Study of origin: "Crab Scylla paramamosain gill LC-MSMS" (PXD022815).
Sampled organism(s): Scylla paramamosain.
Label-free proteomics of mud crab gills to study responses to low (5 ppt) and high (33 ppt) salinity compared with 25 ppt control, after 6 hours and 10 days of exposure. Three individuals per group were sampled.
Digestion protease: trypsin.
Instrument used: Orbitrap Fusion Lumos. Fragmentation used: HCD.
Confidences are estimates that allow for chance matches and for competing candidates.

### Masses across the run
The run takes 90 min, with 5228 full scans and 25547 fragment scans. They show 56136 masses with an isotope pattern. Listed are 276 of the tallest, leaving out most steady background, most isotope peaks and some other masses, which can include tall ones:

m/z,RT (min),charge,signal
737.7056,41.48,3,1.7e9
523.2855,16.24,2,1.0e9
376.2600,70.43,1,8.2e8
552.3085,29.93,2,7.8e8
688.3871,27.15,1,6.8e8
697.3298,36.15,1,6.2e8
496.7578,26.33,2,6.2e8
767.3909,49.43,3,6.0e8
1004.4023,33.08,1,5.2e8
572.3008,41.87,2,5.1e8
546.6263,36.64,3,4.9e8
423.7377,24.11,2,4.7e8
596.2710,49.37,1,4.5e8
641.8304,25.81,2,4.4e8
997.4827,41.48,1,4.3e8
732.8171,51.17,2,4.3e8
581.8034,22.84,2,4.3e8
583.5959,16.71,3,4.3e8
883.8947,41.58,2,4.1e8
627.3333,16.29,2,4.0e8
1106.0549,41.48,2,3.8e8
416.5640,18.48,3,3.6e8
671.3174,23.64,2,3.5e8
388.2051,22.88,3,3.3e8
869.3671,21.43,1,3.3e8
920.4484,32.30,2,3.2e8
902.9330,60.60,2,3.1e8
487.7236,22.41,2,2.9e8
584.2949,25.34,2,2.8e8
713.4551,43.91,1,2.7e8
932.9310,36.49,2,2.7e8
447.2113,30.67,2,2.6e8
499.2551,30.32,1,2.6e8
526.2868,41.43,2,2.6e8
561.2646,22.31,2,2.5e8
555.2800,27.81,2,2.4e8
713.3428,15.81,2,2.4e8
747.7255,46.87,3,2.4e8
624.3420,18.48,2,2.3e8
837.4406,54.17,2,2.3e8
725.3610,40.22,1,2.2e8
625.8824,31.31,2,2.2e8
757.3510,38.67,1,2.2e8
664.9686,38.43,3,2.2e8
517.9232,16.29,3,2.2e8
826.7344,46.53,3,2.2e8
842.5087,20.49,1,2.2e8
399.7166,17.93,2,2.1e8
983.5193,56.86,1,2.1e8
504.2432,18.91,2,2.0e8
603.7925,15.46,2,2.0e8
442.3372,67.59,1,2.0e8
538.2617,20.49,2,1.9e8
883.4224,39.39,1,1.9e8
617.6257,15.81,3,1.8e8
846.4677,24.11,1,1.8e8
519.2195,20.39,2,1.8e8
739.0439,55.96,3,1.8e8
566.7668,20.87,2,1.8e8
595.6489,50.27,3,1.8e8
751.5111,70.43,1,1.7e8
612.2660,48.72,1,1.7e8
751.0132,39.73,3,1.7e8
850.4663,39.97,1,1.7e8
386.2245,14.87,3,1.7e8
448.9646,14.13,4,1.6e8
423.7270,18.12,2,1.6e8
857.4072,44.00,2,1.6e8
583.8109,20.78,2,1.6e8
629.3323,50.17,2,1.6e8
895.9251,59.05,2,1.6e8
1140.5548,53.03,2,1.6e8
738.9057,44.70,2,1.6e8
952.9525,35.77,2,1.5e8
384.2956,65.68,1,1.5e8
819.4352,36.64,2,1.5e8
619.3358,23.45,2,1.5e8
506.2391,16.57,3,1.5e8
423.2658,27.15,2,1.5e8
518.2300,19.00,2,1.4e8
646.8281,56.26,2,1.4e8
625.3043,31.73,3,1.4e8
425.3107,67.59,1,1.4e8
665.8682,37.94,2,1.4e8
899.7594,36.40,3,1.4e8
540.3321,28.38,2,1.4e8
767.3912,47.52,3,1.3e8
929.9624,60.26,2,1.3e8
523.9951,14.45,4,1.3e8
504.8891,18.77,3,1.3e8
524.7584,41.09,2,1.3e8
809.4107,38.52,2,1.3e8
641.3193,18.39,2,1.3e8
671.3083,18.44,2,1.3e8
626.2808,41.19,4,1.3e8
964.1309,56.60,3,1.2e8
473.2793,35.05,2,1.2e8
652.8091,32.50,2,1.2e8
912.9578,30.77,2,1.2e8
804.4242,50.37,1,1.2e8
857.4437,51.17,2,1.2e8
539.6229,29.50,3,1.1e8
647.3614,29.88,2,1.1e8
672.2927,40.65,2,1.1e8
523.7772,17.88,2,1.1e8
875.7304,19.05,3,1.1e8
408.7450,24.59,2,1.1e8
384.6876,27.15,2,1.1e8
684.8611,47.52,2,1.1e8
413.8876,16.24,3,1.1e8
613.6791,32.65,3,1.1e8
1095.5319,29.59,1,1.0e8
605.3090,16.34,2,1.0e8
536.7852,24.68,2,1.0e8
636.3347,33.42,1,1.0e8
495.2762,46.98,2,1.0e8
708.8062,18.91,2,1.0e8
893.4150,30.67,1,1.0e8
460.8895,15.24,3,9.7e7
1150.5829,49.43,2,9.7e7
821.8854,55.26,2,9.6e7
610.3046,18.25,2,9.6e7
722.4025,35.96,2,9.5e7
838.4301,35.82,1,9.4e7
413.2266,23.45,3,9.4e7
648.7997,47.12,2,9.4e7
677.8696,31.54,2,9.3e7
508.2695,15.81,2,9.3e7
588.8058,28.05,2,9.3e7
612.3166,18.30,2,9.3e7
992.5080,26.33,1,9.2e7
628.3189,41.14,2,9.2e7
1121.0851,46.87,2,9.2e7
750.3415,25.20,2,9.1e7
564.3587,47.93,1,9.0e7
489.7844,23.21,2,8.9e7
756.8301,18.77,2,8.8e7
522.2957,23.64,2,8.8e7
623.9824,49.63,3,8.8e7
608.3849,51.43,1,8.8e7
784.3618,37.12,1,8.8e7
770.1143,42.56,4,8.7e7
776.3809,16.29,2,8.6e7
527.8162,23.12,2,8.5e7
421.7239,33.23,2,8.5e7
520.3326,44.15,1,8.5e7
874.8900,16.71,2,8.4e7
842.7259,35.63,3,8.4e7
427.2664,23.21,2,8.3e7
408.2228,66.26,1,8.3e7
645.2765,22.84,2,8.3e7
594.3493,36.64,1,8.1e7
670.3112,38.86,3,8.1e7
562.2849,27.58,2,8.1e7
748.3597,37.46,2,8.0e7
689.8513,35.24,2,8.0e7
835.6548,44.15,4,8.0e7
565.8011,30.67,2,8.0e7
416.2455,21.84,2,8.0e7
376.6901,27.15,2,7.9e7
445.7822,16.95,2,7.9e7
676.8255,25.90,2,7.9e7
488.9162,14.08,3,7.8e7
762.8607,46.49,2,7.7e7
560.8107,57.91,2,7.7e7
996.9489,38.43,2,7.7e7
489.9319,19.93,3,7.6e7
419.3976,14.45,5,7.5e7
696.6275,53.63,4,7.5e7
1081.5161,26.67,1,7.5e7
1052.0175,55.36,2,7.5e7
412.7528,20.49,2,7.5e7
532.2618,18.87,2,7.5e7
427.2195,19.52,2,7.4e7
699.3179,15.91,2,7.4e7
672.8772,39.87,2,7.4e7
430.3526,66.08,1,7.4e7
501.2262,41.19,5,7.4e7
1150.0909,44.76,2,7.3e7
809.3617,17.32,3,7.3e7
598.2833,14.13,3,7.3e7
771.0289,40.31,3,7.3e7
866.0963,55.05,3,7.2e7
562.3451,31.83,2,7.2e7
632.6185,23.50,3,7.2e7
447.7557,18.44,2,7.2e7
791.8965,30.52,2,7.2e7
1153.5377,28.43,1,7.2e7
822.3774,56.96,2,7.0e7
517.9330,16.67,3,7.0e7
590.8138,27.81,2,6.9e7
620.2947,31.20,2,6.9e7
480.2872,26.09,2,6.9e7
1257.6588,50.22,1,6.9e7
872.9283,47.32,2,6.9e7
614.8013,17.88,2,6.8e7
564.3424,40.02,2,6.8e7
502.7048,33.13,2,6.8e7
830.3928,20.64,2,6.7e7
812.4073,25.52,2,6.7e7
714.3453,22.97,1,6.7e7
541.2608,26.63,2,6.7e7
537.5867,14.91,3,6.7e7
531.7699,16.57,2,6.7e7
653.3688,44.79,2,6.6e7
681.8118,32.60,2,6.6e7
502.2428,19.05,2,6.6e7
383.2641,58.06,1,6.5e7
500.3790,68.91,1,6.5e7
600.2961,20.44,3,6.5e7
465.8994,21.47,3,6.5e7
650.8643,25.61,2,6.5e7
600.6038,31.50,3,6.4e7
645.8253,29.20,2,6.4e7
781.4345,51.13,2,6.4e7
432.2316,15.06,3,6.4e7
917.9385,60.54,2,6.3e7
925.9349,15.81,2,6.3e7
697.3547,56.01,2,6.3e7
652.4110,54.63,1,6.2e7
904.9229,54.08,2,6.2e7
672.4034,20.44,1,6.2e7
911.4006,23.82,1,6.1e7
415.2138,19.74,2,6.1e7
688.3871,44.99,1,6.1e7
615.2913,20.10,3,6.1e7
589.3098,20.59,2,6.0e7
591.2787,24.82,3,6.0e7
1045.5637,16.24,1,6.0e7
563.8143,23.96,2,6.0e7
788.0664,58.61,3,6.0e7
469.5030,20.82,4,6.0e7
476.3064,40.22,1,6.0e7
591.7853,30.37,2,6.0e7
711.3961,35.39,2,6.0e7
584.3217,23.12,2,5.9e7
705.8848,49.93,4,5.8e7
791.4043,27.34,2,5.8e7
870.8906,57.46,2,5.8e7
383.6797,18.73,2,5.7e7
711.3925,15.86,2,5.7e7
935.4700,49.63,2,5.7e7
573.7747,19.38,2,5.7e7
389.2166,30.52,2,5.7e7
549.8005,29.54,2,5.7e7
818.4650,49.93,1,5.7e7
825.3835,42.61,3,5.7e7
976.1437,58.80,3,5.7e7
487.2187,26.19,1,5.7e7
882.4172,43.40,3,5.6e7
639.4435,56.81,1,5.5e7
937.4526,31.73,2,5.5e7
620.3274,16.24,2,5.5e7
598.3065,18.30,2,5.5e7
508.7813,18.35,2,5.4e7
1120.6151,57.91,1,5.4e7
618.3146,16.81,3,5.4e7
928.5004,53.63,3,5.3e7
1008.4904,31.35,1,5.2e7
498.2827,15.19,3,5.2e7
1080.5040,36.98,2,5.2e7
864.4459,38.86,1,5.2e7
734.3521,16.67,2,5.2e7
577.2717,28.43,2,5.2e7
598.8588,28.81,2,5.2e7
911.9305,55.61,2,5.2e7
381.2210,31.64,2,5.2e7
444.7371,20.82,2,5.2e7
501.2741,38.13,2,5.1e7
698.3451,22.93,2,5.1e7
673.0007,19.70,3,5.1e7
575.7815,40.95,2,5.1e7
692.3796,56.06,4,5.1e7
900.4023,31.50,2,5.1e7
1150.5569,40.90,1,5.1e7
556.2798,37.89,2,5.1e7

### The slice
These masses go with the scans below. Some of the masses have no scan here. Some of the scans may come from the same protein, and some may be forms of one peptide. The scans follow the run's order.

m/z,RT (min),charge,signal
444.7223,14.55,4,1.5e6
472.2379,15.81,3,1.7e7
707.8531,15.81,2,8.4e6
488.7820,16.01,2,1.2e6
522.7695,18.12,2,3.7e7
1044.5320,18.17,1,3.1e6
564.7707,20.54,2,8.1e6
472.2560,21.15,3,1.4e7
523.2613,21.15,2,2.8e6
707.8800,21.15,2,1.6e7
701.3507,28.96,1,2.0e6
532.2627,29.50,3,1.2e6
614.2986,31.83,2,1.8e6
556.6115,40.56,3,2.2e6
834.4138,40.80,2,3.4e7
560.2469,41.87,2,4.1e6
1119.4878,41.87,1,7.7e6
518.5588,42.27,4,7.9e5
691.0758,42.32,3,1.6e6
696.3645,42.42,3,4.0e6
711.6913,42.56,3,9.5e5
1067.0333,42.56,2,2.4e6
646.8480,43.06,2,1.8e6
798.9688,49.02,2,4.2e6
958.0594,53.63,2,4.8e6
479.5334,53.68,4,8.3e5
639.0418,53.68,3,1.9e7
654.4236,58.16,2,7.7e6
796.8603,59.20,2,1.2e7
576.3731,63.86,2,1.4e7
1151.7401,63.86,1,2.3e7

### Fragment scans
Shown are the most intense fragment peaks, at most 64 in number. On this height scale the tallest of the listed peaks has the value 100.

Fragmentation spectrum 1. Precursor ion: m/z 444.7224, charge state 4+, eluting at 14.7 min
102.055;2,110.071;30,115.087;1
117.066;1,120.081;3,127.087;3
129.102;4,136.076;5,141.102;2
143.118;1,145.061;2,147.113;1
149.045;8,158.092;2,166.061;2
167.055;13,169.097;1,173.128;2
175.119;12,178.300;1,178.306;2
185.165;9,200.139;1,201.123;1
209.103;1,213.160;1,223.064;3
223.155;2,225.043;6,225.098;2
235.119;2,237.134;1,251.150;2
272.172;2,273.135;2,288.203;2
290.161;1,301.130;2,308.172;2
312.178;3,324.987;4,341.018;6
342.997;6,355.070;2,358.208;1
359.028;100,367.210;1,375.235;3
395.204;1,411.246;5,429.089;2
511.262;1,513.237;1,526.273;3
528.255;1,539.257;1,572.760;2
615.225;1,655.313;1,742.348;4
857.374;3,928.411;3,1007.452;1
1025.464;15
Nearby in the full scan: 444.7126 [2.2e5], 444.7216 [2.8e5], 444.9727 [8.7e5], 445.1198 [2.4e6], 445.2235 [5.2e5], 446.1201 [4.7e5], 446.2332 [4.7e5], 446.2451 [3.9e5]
Best hit: LVGSSGIHPADSEDVHR (0.99)
Protein: Cuticle protein (O3P69_006395, A0AAW0U273)
Peak assignments:
110.071: imm. H
1025.464: y9
175.119: y1
185.165: a2
411.246: y3
742.348: y6
526.273: y4
312.178: y2
928.411: y8
857.374: y7
572.760: y10-H2O++
102.055: imm. E
158.092: y1-NH3
308.172: internal GIH
395.204: internal SGIH
1007.452: y9-H2O
615.225: internal PADSED
513.237: y9++
655.313: y5
213.160: b2

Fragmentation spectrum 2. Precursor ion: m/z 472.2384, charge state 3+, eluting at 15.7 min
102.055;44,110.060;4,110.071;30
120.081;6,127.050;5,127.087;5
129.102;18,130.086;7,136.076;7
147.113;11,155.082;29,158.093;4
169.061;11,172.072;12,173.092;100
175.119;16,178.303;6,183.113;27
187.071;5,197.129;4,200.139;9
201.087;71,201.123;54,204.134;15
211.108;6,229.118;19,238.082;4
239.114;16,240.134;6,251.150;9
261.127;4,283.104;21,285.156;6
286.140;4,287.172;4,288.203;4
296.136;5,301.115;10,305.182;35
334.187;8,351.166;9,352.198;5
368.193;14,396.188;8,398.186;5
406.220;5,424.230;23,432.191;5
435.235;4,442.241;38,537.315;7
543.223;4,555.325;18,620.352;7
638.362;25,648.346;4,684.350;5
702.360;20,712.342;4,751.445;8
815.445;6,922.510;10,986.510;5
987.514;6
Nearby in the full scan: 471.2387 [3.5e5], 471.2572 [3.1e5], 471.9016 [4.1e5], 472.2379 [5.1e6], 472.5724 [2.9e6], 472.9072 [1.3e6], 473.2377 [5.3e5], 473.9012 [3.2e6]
Best hit: AEVEGNIM[Oxidation]IHTGK (0.99)
Protein: Clotting protein (A0A3G1VUM8)
Peak assignments:
173.092: a2
201.087: b2
201.123: internal EV-CO
102.055: imm. E
442.241: y4
305.182: y3
110.071: imm. H
638.362: y6-CH4SO
424.230: y4-H2O
283.104: internal EGN-H2O
702.360: y6
229.118: internal EV
555.325: y5
129.102: y1-H2O
239.114: internal HT
204.134: y2
172.072: internal GN
169.061: internal EG-H2O
147.113: y1
922.510: y9-CH4SO
301.115: internal EGN
251.150: internal IH
334.187: internal IHT-H2O
751.445: y7-CH4SO
537.315: y5-H2O
130.086: y1-NH3
285.156: internal GNI
987.514: y9 iso1
211.108: internal EV-H2O
815.445: y7
684.350: y6-H2O
187.071: internal EG
352.198: internal IHT
986.510: y9
398.186: internal M[Oxidation]IH
296.136: internal HTG
432.191: internal GNIM[Oxidation]
261.127: internal IM[Oxidation]
287.172: y3-H2O
286.140: internal VEG

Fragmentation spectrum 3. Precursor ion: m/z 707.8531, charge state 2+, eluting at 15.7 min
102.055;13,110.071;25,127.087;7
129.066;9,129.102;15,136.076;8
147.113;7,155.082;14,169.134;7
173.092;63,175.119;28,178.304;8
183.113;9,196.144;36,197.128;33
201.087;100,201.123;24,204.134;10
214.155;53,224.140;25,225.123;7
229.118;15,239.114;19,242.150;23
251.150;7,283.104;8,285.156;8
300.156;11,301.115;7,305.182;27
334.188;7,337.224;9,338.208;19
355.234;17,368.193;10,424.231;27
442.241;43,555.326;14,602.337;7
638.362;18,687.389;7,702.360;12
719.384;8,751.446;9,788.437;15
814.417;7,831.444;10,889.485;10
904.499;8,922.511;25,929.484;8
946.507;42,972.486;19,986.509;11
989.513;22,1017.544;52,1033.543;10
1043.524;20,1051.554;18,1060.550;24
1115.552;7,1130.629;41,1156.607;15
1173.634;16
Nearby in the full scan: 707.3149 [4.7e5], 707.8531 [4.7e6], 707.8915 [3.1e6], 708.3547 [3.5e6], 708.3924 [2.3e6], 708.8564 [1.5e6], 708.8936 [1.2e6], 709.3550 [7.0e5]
The same neutral mass as scan 2, at another charge and at about the same time. The peaks in common include scan 2's b2, y1, y2, y3, y4, y5, y6 and y9.
Best hit: AEVEGNIM[Oxidation]IHTGK (0.99)
Protein: Clotting protein (A0A3G1VUM8)
Peak assignments:
201.087: b2
173.092: a2
442.241: y4
305.182: y3
424.231: y4-H2O
922.511: y9-CH4SO
110.071: imm. H
638.362: y6-CH4SO
1051.554: y10-CH4SO
129.102: y1-H2O
555.326: y5
102.055: imm. E
702.360: y6
300.156: b3
986.509: y9
204.134: y2
751.446: y7-CH4SO
283.104: internal EGN-H2O
285.156: internal GNI
929.484: y8
147.113: y1
301.115: internal EGN
1115.552: y10

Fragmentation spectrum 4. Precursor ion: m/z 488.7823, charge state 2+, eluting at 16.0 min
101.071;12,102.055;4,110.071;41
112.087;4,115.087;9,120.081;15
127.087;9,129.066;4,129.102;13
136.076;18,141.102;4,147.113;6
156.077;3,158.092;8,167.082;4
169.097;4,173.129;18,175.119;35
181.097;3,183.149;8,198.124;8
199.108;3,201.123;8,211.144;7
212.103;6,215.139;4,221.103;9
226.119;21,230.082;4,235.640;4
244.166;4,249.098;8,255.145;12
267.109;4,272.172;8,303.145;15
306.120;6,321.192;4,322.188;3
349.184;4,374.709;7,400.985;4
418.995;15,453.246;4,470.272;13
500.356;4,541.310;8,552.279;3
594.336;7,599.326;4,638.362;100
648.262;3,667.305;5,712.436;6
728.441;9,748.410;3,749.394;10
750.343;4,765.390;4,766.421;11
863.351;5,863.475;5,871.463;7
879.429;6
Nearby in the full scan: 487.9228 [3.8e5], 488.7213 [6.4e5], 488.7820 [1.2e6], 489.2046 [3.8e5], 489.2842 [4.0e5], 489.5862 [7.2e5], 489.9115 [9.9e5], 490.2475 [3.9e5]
Best hit: LPQPAPTPR (0.99)
Protein: DCC-interacting protein 13-alpha (O3P69_006301, A0AAW0U2M9)
Peak assignments:
638.362: y6
175.119: y1
226.119: internal PQ
470.272: y4
255.145: y2-NH3
101.071: imm. Q
766.421: y7
749.394: y7-NH3
198.124: internal PQ-CO
272.172: y2
183.149: a2
541.310: y5
158.092: y1-NH3
374.709: y7-H2O++
211.144: b2
863.475: y8
321.192: b3-H2O
453.246: y4-NH3
235.640: y4++
169.097: internal PA
141.102: internal PA-CO
112.087: imm. R-NH3
181.097: internal PT-H2O
199.108: internal PT
748.410: y7-H2O

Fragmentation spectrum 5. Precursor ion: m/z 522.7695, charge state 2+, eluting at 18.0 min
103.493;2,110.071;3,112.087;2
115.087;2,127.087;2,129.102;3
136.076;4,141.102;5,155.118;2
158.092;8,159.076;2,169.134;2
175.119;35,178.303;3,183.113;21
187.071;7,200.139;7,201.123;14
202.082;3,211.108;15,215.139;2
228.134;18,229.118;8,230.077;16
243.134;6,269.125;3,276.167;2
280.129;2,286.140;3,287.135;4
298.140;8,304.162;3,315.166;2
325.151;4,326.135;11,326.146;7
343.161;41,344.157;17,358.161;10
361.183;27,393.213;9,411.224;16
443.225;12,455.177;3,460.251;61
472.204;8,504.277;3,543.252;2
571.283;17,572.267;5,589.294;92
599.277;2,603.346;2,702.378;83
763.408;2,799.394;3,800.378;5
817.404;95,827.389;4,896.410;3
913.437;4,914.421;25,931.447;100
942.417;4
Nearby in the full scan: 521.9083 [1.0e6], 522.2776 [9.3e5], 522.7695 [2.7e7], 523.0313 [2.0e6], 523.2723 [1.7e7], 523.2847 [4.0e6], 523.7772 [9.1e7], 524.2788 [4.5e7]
Best hit: INDIEVGER (0.99)
Protein: Clotting protein (A0A3G1VUM8)
Peak assignments:
931.447: y8
817.404: y7
589.294: y5
702.378: y6
460.251: y4
343.161: b3
175.119: y1
361.183: y3
914.421: y8-NH3
228.134: b2
571.283: y5-H2O
344.157: y3-NH3
230.077: internal ND
211.108: b2-NH3
201.123: internal DI-CO
443.225: y4-NH3
326.135: b3-NH3
358.161: internal DIE
158.092: y1-NH3
229.118: internal DI
472.204: internal NDIE
200.139: a2
187.071: internal GE
243.134: internal IE
800.378: y7-NH3
572.267: y5-NH3
913.437: y8-H2O
287.135: y2-NH3
325.151: b3-H2O
202.082: internal ND-CO
799.394: y7-H2O
304.162: y2
286.140: internal EVG
112.087: imm. R-NH3
315.166: a3
159.076: internal GE-CO
215.139: internal IE-CO

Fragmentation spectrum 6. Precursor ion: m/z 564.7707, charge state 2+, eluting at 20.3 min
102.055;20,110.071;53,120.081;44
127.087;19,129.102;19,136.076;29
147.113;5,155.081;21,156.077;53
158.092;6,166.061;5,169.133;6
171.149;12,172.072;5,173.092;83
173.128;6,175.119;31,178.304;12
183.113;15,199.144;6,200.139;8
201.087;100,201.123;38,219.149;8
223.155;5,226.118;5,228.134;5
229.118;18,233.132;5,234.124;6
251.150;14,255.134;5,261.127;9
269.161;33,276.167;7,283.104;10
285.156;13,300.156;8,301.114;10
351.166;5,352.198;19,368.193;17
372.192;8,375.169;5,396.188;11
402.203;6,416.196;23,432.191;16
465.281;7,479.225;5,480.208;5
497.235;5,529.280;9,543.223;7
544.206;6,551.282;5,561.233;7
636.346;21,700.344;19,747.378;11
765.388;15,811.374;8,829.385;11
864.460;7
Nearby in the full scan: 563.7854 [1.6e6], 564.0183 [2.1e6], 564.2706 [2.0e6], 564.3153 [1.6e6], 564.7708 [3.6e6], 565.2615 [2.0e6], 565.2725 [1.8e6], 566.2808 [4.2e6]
Against scan 3, the neutral mass is about 286.16 Da lighter. Shared peaks include scan 3's b2 and b3. Shifted by that mass: that scan's y4 to 156.077 (y1 here), y5 to 269.161 (y2 here), y6 to 416.196 (y3 here), y9 to 700.344 (y6 here), y10 to 829.385 (y7 here).
Best hit: AEVEGNIM[Oxidation]IH (0.99)
Protein: Clotting protein (A0A3G1VUM8)
Peak assignments:
201.087: b2
173.092: a2
156.077: y1
110.071: imm. H
269.161: y2
416.196: y3
636.346: y6-CH4SO
102.055: imm. E
352.198: y3-CH4SO
700.344: y6
432.191: internal GNIM[Oxidation]
765.388: y7-CH4SO
251.150: y2-H2O
285.156: internal GNI
829.385: y7
301.114: internal EGN
283.104: internal EGN-H2O
529.280: y4
811.374: y7-H2O
300.156: b3
465.281: y4-CH4SO
864.460: y8-CH4SO
375.169: internal NIM[Oxidation]

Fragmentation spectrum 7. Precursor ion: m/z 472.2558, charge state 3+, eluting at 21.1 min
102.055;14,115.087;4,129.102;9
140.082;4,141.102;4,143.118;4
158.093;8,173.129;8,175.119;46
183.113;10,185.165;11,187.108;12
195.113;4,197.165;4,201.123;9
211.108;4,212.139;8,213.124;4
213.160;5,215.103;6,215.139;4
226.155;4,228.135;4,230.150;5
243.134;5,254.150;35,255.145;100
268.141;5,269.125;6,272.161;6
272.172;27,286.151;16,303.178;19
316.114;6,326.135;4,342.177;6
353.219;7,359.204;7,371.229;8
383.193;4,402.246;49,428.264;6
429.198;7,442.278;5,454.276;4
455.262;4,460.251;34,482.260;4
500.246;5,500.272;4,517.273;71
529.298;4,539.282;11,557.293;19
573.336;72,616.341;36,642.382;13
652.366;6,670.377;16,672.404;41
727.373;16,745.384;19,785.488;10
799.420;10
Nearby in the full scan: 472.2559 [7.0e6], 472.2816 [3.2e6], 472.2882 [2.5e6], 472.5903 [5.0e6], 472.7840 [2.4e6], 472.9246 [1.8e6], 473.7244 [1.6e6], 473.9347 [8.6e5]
Best hit: KLEEGIEVDVQR (0.99)
Protein: Clotting protein (A0A3G1VUM8)
Peak assignments:
517.273: y4
402.246: y3
175.119: y1
616.341: y5
745.384: y6
557.293: b5
303.178: y2
670.377: b6
286.151: y2-NH3
727.373: y6-H2O
102.055: imm. E
642.382: a6
187.108: internal VD-CO
539.282: b5-H2O
799.420: b7
371.229: b3
158.093: y1-NH3
353.219: b3-H2O
429.198: internal LEEG
215.103: internal VD
316.114: internal EEG
652.366: b6-H2O
500.246: y4-NH3
243.134: internal LE
228.135: internal VQ
500.272: b4
215.139: internal LE-CO
529.298: a5
482.260: b4-H2O
Probably mixed in: GTLVITSPR, charge 2, m/z 472.28; its peaks: b3 272.161, y2 272.172, y3 359.204, y4 460.251, y5 573.336, y6 672.404, y7 785.488

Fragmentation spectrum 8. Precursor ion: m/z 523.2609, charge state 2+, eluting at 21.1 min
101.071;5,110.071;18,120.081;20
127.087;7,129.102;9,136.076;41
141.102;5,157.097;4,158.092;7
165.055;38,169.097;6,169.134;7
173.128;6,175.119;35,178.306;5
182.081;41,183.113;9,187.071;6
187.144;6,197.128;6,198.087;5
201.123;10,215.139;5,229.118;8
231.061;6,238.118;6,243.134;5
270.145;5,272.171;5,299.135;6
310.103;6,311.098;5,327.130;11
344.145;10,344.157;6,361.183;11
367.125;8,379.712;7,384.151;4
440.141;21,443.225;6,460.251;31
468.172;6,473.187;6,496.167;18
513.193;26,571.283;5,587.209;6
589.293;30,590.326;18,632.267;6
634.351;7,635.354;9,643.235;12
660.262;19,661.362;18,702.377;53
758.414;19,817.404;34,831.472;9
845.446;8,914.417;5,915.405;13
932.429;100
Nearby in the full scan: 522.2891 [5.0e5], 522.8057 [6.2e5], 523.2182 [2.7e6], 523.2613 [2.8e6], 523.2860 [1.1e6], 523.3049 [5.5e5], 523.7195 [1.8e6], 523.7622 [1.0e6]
Compared with scan 5, the neutral mass is about 0.98 Da heavier. The peaks in common include scan 5's y1, y3, y4, y5, y6 and y7. Shifted by that mass: that scan's b2 to 229.118, b3 to 344.145, y8 to 932.429.
Best hit: IN[Deamidated]DIEVGER (0.99)
Protein: Clotting protein (A0A3G1VUM8)
Peak assignments:
932.429: y8
702.377: y6
175.119: y1
817.404: y7
460.251: y4
589.293: y5
915.405: y8-NH3
361.183: y3
344.145: b3
201.123: a2
129.102: internal VG-CO
229.118: b2
158.092: y1-NH3
443.225: y4-NH3
473.187: internal N[Deamidated]DIE
231.061: internal N[Deamidated]D
187.071: internal GE
344.157: y3-NH3
914.417: y8-H2O
571.283: y5-H2O
243.134: internal IE
215.139: internal IE-CO
157.097: internal VG

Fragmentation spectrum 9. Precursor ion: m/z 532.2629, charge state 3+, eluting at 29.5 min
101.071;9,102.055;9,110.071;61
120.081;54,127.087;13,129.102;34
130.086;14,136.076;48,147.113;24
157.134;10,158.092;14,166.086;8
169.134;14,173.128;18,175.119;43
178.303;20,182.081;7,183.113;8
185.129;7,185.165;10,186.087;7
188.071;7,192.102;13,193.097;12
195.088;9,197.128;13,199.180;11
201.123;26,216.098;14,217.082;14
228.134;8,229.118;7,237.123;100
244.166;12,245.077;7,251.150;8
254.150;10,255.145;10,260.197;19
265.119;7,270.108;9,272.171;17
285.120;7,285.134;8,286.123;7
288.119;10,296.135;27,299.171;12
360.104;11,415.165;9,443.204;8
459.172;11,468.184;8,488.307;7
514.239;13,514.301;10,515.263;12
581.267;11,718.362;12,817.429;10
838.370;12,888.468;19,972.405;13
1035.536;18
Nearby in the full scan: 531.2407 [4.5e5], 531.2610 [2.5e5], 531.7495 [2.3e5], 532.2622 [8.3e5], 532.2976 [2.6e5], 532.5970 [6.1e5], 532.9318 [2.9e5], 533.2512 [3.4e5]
Best hit: TYTGHFAVDDEVLK (0.99)
Protein: Hydroxysteroid dehydrogenase-like protein 2 (O3P69_011562, A0AAW0T875)
Peak assignments:
237.123: a2
110.071: imm. H
120.081: imm. F
136.076: imm. Y
129.102: y1-H2O
296.135: internal TGH
147.113: y1
888.468: y8
260.197: y2
1035.536: y9
130.086: y1-NH3
718.362: y6
360.104: internal DDE
459.172: internal VDDE
817.429: y7
102.055: imm. E
443.204: internal TGHF
265.119: b2
488.307: y4

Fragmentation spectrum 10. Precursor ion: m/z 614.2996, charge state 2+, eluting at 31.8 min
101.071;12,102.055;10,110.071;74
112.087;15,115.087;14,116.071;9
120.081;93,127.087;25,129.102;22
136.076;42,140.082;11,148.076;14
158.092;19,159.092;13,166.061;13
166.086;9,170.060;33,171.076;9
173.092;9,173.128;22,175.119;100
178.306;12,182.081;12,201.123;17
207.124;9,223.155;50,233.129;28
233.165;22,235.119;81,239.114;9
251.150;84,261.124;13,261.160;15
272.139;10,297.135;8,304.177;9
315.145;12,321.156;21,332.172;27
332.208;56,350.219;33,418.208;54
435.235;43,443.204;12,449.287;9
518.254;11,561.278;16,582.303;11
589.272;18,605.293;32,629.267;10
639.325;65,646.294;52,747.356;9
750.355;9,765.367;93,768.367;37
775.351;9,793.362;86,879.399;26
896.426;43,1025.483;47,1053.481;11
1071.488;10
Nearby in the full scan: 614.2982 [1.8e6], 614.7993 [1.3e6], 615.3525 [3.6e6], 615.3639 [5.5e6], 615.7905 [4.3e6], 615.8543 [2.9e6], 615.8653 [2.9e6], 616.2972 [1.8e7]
Best hit: [Formyl]-FRQEGFPYR (0.90)
Protein: Clotting protein (A0A3G1VUM8)
Peak assignments:
175.119: y1
120.081: imm. F
765.367: a6
793.362: b6
639.325: y5
418.208: y3-NH3
646.294: b5
1025.483: a8
896.426: y7
435.235: y3
136.076: imm. Y
768.367: y6
605.293: precursor-H2O++
233.129: internal PY-CO
332.172: b2
879.399: y7-NH3
321.156: y2-NH3
158.092: y1-NH3
589.272: b4
561.278: a4
112.087: imm. R-NH3
148.076: a1
261.124: internal PY
315.145: b2-NH3
443.204: b3-NH3
101.071: imm. Q
1053.481: b8
518.254: y8-NH3++
582.303: y4
629.267: b5-NH3
102.055: imm. E
304.177: a2
750.355: y6-H2O
775.351: b6-H2O

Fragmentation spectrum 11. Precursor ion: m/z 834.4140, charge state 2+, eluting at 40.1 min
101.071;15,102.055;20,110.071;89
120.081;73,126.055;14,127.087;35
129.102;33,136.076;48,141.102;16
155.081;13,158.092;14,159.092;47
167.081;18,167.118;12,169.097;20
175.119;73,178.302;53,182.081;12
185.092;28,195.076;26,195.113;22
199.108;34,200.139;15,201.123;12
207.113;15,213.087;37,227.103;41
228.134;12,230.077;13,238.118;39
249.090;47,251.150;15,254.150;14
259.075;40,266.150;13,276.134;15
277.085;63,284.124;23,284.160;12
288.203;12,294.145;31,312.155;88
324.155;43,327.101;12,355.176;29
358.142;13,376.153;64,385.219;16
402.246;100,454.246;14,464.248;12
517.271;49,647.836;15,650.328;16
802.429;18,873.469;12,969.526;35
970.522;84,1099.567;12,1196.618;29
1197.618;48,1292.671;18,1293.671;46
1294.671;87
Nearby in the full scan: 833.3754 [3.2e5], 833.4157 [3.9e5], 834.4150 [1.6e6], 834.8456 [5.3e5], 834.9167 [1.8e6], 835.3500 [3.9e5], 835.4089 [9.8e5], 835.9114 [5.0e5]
Best hit: M[Oxidation]EVPPEPAWVNNIR (0.85)
Protein: Clotting protein (A0A3G1VUM8)
Peak assignments:
402.246: y3
312.155: b3-CH4SO
175.119: y1
376.153: b3
277.085: b2
249.090: a2
159.092: imm. W
324.155: internal PPE
259.075: b2-H2O
213.087: b2-CH4SO
969.526: y8
355.176: internal PAW
102.055: imm. E
1292.671: y11
385.219: y3-NH3
454.246: internal PAWV
158.092: y1-NH3
358.142: b3-H2O
288.203: y2

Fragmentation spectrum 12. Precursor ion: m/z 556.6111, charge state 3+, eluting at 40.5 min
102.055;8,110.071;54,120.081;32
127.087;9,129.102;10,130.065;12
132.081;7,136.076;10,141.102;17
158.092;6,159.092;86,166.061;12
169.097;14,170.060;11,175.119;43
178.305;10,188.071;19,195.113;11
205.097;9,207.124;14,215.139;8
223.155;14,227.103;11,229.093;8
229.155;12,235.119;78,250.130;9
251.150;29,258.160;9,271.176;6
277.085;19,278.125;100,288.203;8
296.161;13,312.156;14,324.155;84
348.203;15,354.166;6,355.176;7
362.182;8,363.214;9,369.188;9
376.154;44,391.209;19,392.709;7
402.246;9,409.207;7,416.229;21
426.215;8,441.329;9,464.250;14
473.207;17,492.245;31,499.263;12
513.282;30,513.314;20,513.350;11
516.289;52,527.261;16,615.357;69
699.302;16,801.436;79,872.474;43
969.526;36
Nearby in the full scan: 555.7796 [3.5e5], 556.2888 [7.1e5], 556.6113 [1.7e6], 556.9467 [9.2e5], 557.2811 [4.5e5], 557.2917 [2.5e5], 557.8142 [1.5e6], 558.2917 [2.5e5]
The same neutral mass as scan 11, in a different charge state and at about the same time. The peaks in common include scan 11's b2, b3, y1, y2, y3 and y8.
Best hit: M[Oxidation]EVPPEPAWVNNIR (0.99)
Protein: Clotting protein (A0A3G1VUM8)
Peak assignments:
159.092: imm. W
324.155: internal PPE
801.436: y6
615.357: y5
516.289: y4
376.154: b3
175.119: y1
872.474: y7
969.526: y8
492.245: internal PPEPA
277.085: b2
473.207: b4
699.302: b6
312.156: b3-CH4SO
499.263: y4-NH3
402.246: y3
102.055: imm. E
288.203: y2
409.207: b4-CH4SO
355.176: internal PAW
392.709: y6-NH3++
158.092: y1-NH3
271.176: y2-NH3

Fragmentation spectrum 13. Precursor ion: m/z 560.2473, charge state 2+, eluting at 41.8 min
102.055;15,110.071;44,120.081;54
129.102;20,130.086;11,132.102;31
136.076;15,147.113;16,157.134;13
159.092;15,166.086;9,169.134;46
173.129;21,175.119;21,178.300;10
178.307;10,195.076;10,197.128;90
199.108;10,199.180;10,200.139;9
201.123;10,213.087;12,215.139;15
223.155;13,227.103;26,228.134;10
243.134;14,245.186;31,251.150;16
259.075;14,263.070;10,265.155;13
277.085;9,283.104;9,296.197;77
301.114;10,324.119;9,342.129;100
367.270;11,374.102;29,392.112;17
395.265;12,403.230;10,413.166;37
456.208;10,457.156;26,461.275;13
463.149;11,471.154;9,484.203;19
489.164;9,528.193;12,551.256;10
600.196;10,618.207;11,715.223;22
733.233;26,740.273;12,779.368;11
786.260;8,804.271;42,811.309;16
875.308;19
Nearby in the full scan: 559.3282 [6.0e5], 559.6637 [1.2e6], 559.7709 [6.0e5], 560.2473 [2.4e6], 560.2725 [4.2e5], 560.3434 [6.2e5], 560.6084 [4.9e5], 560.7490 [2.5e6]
Best hit: EM[Oxidation]DPEDAALL (0.99)
Protein: Clotting protein (A0A3G1VUM8)
Peak assignments:
342.129: internal DPE
804.271: b7
413.166: internal PEDA
245.186: y2
132.102: y1
374.102: b3-H2O
733.233: b6
457.156: internal DPED
715.223: b6-H2O
484.203: internal PEDAA
875.308: b8
392.112: b3
811.309: b8-CH4SO
102.055: a1
259.075: b2-H2O
213.087: b2-CH4SO
740.273: b7-CH4SO
618.207: b5
600.196: b5-H2O
471.154: b4-H2O
277.085: b2
324.119: internal DPE-H2O
489.164: b4
786.260: b7-H2O

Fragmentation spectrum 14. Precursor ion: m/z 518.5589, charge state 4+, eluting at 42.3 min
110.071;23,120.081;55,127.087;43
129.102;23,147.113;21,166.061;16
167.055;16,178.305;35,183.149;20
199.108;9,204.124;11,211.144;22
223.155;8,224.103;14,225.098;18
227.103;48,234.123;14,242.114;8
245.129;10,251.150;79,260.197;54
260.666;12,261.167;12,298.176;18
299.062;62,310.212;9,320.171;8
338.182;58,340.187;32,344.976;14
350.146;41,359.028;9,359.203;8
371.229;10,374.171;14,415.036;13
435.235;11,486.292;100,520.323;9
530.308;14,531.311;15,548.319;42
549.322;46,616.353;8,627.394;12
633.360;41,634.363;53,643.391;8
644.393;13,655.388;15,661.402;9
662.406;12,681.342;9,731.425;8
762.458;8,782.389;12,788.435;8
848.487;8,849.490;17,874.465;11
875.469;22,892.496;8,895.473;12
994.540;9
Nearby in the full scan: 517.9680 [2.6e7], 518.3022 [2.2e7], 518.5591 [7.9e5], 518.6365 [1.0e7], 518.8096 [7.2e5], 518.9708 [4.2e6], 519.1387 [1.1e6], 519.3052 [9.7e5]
Best hit: RGIINTIPLVVLTGQHPSR (0.90)
Protein: Clotting protein (A0A3G1VUM8)
Peak assignments:
110.071: imm. H
655.388: b6
627.394: a6
895.473: y8
782.389: y7
681.342: y6
994.540: y9
359.203: y3

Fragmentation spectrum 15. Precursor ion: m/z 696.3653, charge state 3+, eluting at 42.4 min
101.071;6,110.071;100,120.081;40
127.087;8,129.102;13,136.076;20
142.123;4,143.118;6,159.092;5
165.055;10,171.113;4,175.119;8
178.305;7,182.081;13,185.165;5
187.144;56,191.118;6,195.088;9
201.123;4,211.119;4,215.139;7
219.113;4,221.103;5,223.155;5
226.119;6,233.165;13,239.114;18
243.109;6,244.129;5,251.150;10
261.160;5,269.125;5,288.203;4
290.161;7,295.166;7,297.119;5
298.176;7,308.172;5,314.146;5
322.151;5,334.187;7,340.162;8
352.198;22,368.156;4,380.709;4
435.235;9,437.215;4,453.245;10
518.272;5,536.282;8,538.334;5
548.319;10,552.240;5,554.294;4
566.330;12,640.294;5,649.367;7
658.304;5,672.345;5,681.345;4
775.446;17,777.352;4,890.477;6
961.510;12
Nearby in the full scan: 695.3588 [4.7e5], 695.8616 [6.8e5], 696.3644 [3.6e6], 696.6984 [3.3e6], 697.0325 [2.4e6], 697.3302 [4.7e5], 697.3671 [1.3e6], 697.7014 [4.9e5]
Best hit: not identified

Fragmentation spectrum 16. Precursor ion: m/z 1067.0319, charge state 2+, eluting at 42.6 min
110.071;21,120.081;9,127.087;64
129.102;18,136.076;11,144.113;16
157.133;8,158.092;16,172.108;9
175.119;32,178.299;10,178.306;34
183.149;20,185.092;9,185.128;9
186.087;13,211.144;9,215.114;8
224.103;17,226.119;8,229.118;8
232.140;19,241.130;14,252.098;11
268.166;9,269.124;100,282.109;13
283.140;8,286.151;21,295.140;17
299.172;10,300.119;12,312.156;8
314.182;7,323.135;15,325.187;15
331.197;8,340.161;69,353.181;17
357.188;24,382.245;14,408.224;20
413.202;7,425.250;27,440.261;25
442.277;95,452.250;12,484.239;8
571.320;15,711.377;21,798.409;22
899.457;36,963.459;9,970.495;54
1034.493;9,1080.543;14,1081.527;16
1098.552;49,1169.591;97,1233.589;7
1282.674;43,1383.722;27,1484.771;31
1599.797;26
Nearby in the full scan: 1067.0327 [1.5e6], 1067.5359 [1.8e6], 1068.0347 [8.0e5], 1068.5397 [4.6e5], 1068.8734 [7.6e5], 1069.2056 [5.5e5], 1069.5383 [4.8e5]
Best hit: K[Carbamyl]NALDTTLAQATSGM[Oxidation]EPIGR (0.85)
Protein: G protein beta 1 (H9C3G7)
Peak assignments:
269.124: b2-NH3
1169.591: y12-CH4SO
442.277: y4
340.161: b3-NH3
970.495: y10-CH4SO
1098.552: y11-CH4SO
1282.674: y13-CH4SO
899.457: y9-CH4SO
175.119: y1
1484.771: y15-CH4SO
425.250: y4-NH3
1383.722: y14-CH4SO
1599.797: y16-CH4SO
357.188: b3
798.409: y8-CH4SO
711.377: y7-CH4SO
286.151: b2
232.140: y2
158.092: y1-NH3
144.113: a1
571.320: y5
299.172: internal NAL
268.166: internal PIG
963.459: y9
1034.493: y10
215.114: y2-NH3
1233.589: y12

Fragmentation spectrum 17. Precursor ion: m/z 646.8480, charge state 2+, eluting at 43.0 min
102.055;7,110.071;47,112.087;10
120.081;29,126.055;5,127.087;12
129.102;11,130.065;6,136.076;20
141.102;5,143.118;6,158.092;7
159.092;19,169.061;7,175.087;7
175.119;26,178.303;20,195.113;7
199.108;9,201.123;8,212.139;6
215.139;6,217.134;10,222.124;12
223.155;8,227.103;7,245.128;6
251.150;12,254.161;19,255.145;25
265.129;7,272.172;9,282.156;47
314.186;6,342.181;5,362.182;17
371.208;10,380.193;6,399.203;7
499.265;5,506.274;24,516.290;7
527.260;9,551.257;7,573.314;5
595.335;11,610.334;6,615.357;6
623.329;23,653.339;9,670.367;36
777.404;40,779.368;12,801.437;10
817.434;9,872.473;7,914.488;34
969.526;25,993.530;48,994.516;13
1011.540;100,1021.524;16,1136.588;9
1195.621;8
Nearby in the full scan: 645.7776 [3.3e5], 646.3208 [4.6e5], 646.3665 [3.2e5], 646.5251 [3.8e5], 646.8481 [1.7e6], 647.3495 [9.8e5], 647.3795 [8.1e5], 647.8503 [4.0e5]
Relative to scan 12, this peptide measures about 375.13 Da lighter. Recurring here: that scan's y1, y4, y5, y6, y7 and y8.
Best hit: PPEPAWVNNIR (0.90)
Protein: Clotting protein (A0A3G1VUM8)
Peak assignments:
175.119: y1
969.526: y8
159.092: imm. W
801.437: y6
112.087: imm. R-NH3
1195.621: y10
872.473: y7
102.055: imm. E
158.092: y1-NH3
516.290: y4
195.113: b2
615.357: y5
499.265: y4-NH3

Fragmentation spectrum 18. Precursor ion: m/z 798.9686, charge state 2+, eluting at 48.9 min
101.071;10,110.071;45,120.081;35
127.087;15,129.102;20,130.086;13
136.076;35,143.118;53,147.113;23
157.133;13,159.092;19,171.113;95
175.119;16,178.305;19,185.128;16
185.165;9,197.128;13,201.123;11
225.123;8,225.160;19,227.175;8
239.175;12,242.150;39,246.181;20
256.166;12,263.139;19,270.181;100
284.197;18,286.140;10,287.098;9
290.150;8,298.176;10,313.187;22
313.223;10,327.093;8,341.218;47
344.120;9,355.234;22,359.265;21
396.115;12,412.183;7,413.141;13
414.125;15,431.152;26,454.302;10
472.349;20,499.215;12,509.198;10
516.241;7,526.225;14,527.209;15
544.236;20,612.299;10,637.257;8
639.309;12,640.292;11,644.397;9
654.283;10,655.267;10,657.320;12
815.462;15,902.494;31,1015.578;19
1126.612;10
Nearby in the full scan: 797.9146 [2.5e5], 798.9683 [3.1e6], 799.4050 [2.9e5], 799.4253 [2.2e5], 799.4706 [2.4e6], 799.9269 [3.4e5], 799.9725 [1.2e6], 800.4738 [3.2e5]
Best hit: AVVALQLSGNGDILVK (0.99)
Protein: Clotting protein (A0A3G1VUM8)
Peak assignments:
270.181: b3
171.113: b2
143.118: a2
341.218: b4
902.494: y9
147.113: y1
313.187: internal ALQ
355.234: internal LQL
359.265: y3
246.181: y2
472.349: y4
129.102: y1-H2O
1015.578: y10
284.197: internal VAL
815.462: y8
130.086: y1-NH3
454.302: b5
101.071: imm. Q
1126.612: y11-NH3
313.223: a4
286.140: internal GDI
344.120: internal GNGD
644.397: y6
287.098: internal NGD

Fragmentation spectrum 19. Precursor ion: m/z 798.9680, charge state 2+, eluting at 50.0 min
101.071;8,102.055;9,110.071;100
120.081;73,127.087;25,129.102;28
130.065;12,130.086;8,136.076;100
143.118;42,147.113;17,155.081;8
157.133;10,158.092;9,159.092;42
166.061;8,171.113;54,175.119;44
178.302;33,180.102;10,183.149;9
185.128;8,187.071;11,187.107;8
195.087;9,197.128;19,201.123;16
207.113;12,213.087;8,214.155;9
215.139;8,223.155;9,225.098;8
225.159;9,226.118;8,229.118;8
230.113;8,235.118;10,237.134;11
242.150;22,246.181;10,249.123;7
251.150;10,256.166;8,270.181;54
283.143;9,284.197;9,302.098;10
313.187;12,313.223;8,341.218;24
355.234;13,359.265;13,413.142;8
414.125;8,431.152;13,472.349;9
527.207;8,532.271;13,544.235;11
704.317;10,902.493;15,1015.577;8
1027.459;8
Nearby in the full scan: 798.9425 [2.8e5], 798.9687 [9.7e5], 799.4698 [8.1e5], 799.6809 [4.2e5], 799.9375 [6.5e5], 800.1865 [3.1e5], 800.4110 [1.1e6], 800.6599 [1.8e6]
The same precursor as scan 18. Recurring here: that scan's b3, b4, y1, y2, y3, y4, y9 and y10.
Best hit: AVVALQLSGNGDILVK (0.99)
Protein: Clotting protein (A0A3G1VUM8)
Peak assignments:
171.113: b2
270.181: b3
143.118: a2
129.102: y1-H2O
341.218: b4
147.113: y1
902.493: y9
359.265: y3
355.234: internal LQL
313.187: internal ALQ
246.181: y2
472.349: y4
284.197: internal VAL
1015.577: y10
130.086: y1-NH3
101.071: imm. Q
313.223: a4

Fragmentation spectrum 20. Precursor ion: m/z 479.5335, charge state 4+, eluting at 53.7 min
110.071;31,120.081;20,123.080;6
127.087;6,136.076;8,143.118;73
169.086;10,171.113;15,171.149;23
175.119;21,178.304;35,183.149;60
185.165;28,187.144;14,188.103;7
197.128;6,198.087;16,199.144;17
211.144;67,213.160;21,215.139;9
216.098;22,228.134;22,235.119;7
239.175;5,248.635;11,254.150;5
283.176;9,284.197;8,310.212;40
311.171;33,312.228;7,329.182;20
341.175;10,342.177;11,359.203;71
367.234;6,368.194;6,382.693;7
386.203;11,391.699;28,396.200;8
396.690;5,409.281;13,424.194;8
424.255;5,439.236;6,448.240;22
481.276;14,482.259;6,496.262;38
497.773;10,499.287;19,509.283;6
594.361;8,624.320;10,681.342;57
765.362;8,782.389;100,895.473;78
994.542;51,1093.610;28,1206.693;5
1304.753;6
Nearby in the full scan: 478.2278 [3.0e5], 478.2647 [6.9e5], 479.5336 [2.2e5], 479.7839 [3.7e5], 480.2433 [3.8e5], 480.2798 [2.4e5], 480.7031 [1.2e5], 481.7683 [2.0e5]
Against scan 14, this peptide measures about 156.10 Da lighter. The peaks in common include scan 14's y3, y6, y7, y8 and y9. Shifted by that mass: that scan's b6 to 499.287 (b5 here).
Best hit: GIINTIPLVVLTGQHPSR (0.99)
Protein: Clotting protein (A0A3G1VUM8)
Peak assignments:
782.389: y7
895.473: y8
143.118: a2
359.203: y3
211.144: internal IP
183.149: internal IP-CO
681.342: y6
994.542: y9
310.212: internal PLV
496.262: y4
311.171: internal INT-H2O
110.071: imm. H
185.165: internal LV-CO
1093.610: y10
391.699: y7++
171.149: internal VV-CO
228.134: internal IN
448.240: y8++
216.098: internal NT
175.119: y1
213.160: internal LV
329.182: internal INT
499.287: b5
199.144: internal VV
198.087: internal NT-H2O
171.113: b2
187.144: internal TI-CO
481.276: b5-H2O
409.281: internal PLVV
248.635: y4++
342.177: y3-NH3
497.773: y9++
341.175: y6++
624.320: y5
215.139: internal TI
424.194: internal TGQH
284.197: b3
594.361: b6-H2O
765.362: y7-NH3
312.228: internal LVV
188.103: internal NT-CO
382.693: y7-H2O++
235.119: internal HP
197.128: internal TI-H2O
439.236: y8-H2O++
482.259: b5-NH3
1206.693: y11

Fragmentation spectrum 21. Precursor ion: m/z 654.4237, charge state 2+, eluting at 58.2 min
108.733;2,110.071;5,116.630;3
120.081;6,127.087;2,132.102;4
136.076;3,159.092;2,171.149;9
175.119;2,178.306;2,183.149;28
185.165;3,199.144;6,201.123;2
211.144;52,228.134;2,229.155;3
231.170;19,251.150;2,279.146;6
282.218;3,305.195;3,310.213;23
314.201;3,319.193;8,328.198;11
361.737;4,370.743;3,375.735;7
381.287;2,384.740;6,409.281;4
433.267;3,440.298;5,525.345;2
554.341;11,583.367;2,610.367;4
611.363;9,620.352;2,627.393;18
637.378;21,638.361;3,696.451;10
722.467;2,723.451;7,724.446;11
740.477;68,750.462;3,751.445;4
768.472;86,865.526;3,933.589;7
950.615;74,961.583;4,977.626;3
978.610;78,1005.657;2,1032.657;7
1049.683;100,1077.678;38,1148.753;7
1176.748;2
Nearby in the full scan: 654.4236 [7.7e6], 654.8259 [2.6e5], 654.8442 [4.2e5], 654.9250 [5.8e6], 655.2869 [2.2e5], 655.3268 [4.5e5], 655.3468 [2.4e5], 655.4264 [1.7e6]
Best hit: RGIINTIPLVVL (0.99)
Protein: Clotting protein (A0A3G1VUM8)
Peak assignments:
1049.683: a10
768.472: b7
978.610: b9
950.615: a9
740.477: a7
1077.678: b10
310.213: internal PLV
637.378: b6-H2O
231.170: y2
554.341: b5
328.198: b6++
319.193: b6-H2O++
375.735: b7-H2O++
1148.753: a11
384.740: b7++
440.298: b4
751.445: b7-NH3
961.583: b9-NH3
409.281: internal PLVV
132.102: y1
638.361: b6-NH3
750.462: b7-H2O
433.267: b8++
865.526: b8
1176.748: b11

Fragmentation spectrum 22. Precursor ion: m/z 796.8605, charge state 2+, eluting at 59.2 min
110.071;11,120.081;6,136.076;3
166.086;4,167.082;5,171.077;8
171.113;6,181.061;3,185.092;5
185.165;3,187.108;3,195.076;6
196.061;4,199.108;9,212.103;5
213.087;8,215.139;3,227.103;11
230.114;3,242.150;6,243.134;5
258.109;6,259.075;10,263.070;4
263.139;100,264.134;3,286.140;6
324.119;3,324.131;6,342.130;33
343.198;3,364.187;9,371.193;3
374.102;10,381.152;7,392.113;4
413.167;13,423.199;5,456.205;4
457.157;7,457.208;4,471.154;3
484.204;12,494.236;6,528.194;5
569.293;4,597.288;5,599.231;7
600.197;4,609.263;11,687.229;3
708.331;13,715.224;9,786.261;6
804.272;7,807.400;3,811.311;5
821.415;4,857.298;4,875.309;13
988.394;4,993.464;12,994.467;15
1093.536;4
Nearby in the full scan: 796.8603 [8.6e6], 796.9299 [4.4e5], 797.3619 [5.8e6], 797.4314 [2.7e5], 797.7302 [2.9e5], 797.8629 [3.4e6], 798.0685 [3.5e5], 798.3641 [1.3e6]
Compared with scan 13, this peptide measures about 473.23 Da heavier. The peaks in common include that scan's b3, b7 and b8.
Best hit: EM[Oxidation]DPEDAALLQTPF (0.99)
Protein: Clotting protein (A0A3G1VUM8)
Peak assignments:
263.139: y2
342.130: internal DPE
413.167: internal PEDA
875.309: b8
484.204: internal PEDAA
374.102: b3-H2O
259.075: b2-H2O
364.187: y3
715.224: b6-H2O
213.087: b2-CH4SO
804.272: b7
457.157: internal DPED
786.261: b7-H2O
258.109: internal DAA
120.081: imm. F
597.288: internal PEDAAL
811.311: b8-CH4SO
988.394: b9
600.197: b5-H2O
857.298: b8-H2O
392.113: b3
166.086: y1
324.119: internal DPE-H2O
371.193: internal DAAL
343.198: internal LQT
471.154: b4-H2O

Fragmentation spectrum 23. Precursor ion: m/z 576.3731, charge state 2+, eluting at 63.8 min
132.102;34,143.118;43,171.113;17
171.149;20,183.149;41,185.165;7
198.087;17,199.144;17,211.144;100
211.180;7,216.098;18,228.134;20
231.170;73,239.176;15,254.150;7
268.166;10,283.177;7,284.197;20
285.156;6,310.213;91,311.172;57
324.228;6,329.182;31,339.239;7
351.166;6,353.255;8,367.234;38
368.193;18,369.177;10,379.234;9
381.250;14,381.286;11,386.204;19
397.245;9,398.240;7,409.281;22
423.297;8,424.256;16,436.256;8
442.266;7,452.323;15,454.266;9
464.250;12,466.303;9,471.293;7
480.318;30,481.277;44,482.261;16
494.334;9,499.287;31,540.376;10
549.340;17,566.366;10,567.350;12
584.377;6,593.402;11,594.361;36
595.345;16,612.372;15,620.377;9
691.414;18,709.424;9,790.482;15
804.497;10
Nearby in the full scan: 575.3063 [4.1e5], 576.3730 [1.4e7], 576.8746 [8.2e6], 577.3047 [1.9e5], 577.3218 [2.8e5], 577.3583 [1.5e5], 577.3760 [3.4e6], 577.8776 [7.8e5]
Against scan 21, the neutral mass is about 156.10 Da lighter. Shared peaks include that scan's y1 and y2. Shifted by that mass: scan 21's b4 to 284.197 (b3 here), b5 to 398.240 (b4 here), b7 to 612.372 (b6 here), b8 to 709.424 (b7 here).
Best hit: GIINTIPLVVL (0.99)
Protein: Clotting protein (A0A3G1VUM8)
Peak assignments:
310.213: internal PLV
231.170: y2
311.172: internal INT-H2O
481.277: b5-H2O
143.118: a2
594.361: b6-H2O
132.102: y1
329.182: internal INT
499.287: b5
409.281: internal PLVV
284.197: b3
691.414: b7-H2O
171.113: b2
595.345: b6-NH3
482.261: b5-NH3
612.372: b6
804.497: b8-H2O
540.376: y5
709.424: b7
423.297: internal IPLV
442.266: internal IINT
398.240: b4
471.293: a5
584.377: a6
324.228: internal IPL

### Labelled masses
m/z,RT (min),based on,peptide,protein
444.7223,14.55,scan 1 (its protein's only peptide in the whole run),LVGSSGIHPADSEDVHR,Cuticle protein (A0AAW0U273) (rests on one peptide)
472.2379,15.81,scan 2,AEVEGNIM[Oxidation]IHTGK,Clotting protein (A0A3G1VUM8)
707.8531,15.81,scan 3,AEVEGNIM[Oxidation]IHTGK,Clotting protein (A0A3G1VUM8)
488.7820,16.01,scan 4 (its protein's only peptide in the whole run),LPQPAPTPR,DCC-interacting protein 13-alpha (A0AAW0U2M9) (rests on one peptide)
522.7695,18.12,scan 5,INDIEVGER,Clotting protein (A0A3G1VUM8)
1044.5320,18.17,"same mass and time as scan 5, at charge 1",INDIEVGER,Clotting protein (A0A3G1VUM8)
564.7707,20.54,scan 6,AEVEGNIM[Oxidation]IH,Clotting protein (A0A3G1VUM8)
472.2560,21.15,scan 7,KLEEGIEVDVQR,Clotting protein (A0A3G1VUM8)
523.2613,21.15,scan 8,IN[Deamidated]DIEVGER,Clotting protein (A0A3G1VUM8)
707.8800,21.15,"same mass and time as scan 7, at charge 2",KLEEGIEVDVQR,Clotting protein (A0A3G1VUM8)
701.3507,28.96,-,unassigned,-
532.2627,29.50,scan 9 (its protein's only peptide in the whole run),TYTGHFAVDDEVLK,Hydroxysteroid dehydrogenase-like protein 2 (A0AAW0T875) (rests on one peptide)
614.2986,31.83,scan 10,[Formyl]-FRQEGFPYR,Clotting protein (A0A3G1VUM8)
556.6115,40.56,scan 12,M[Oxidation]EVPPEPAWVNNIR,Clotting protein (A0A3G1VUM8)
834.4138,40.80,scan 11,M[Oxidation]EVPPEPAWVNNIR,Clotting protein (A0A3G1VUM8)
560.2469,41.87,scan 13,EM[Oxidation]DPEDAALL,Clotting protein (A0A3G1VUM8)
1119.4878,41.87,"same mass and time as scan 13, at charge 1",EM[Oxidation]DPEDAALL,Clotting protein (A0A3G1VUM8)
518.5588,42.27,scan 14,RGIINTIPLVVLTGQHPSR,Clotting protein (A0A3G1VUM8)
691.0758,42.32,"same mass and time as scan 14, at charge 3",RGIINTIPLVVLTGQHPSR,Clotting protein (A0A3G1VUM8)
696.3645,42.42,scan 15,unassigned,-
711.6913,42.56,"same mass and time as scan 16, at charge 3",K[Carbamyl]NALDTTLAQATSGM[Oxidation]EPIGR,G protein beta 1 (H9C3G7)
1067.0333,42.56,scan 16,K[Carbamyl]NALDTTLAQATSGM[Oxidation]EPIGR,G protein beta 1 (H9C3G7)
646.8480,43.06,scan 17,PPEPAWVNNIR,Clotting protein (A0A3G1VUM8)
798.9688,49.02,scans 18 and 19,AVVALQLSGNGDILVK,Clotting protein (A0A3G1VUM8)
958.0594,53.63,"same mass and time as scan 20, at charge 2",GIINTIPLVVLTGQHPSR,Clotting protein (A0A3G1VUM8)
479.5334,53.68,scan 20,GIINTIPLVVLTGQHPSR,Clotting protein (A0A3G1VUM8)
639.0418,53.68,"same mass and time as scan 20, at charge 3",GIINTIPLVVLTGQHPSR,Clotting protein (A0A3G1VUM8)
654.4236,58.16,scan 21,RGIINTIPLVVL,Clotting protein (A0A3G1VUM8)
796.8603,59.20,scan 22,EM[Oxidation]DPEDAALLQTPF,Clotting protein (A0A3G1VUM8)
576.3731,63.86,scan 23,GIINTIPLVVL,Clotting protein (A0A3G1VUM8)
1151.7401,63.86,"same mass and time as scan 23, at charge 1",GIINTIPLVVL,Clotting protein (A0A3G1VUM8)

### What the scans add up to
- Scans 2, 3, 5, 6, 7, 8, 10, 11, 12, 13, 14, 17, 18, 19, 20, 21, 22 and 23: 14 peptides of Clotting protein (A0A3G1VUM8). These scans cover residues 51-75, 84-106, 118-150, 184-195 and 291-303 of its 1537 residues.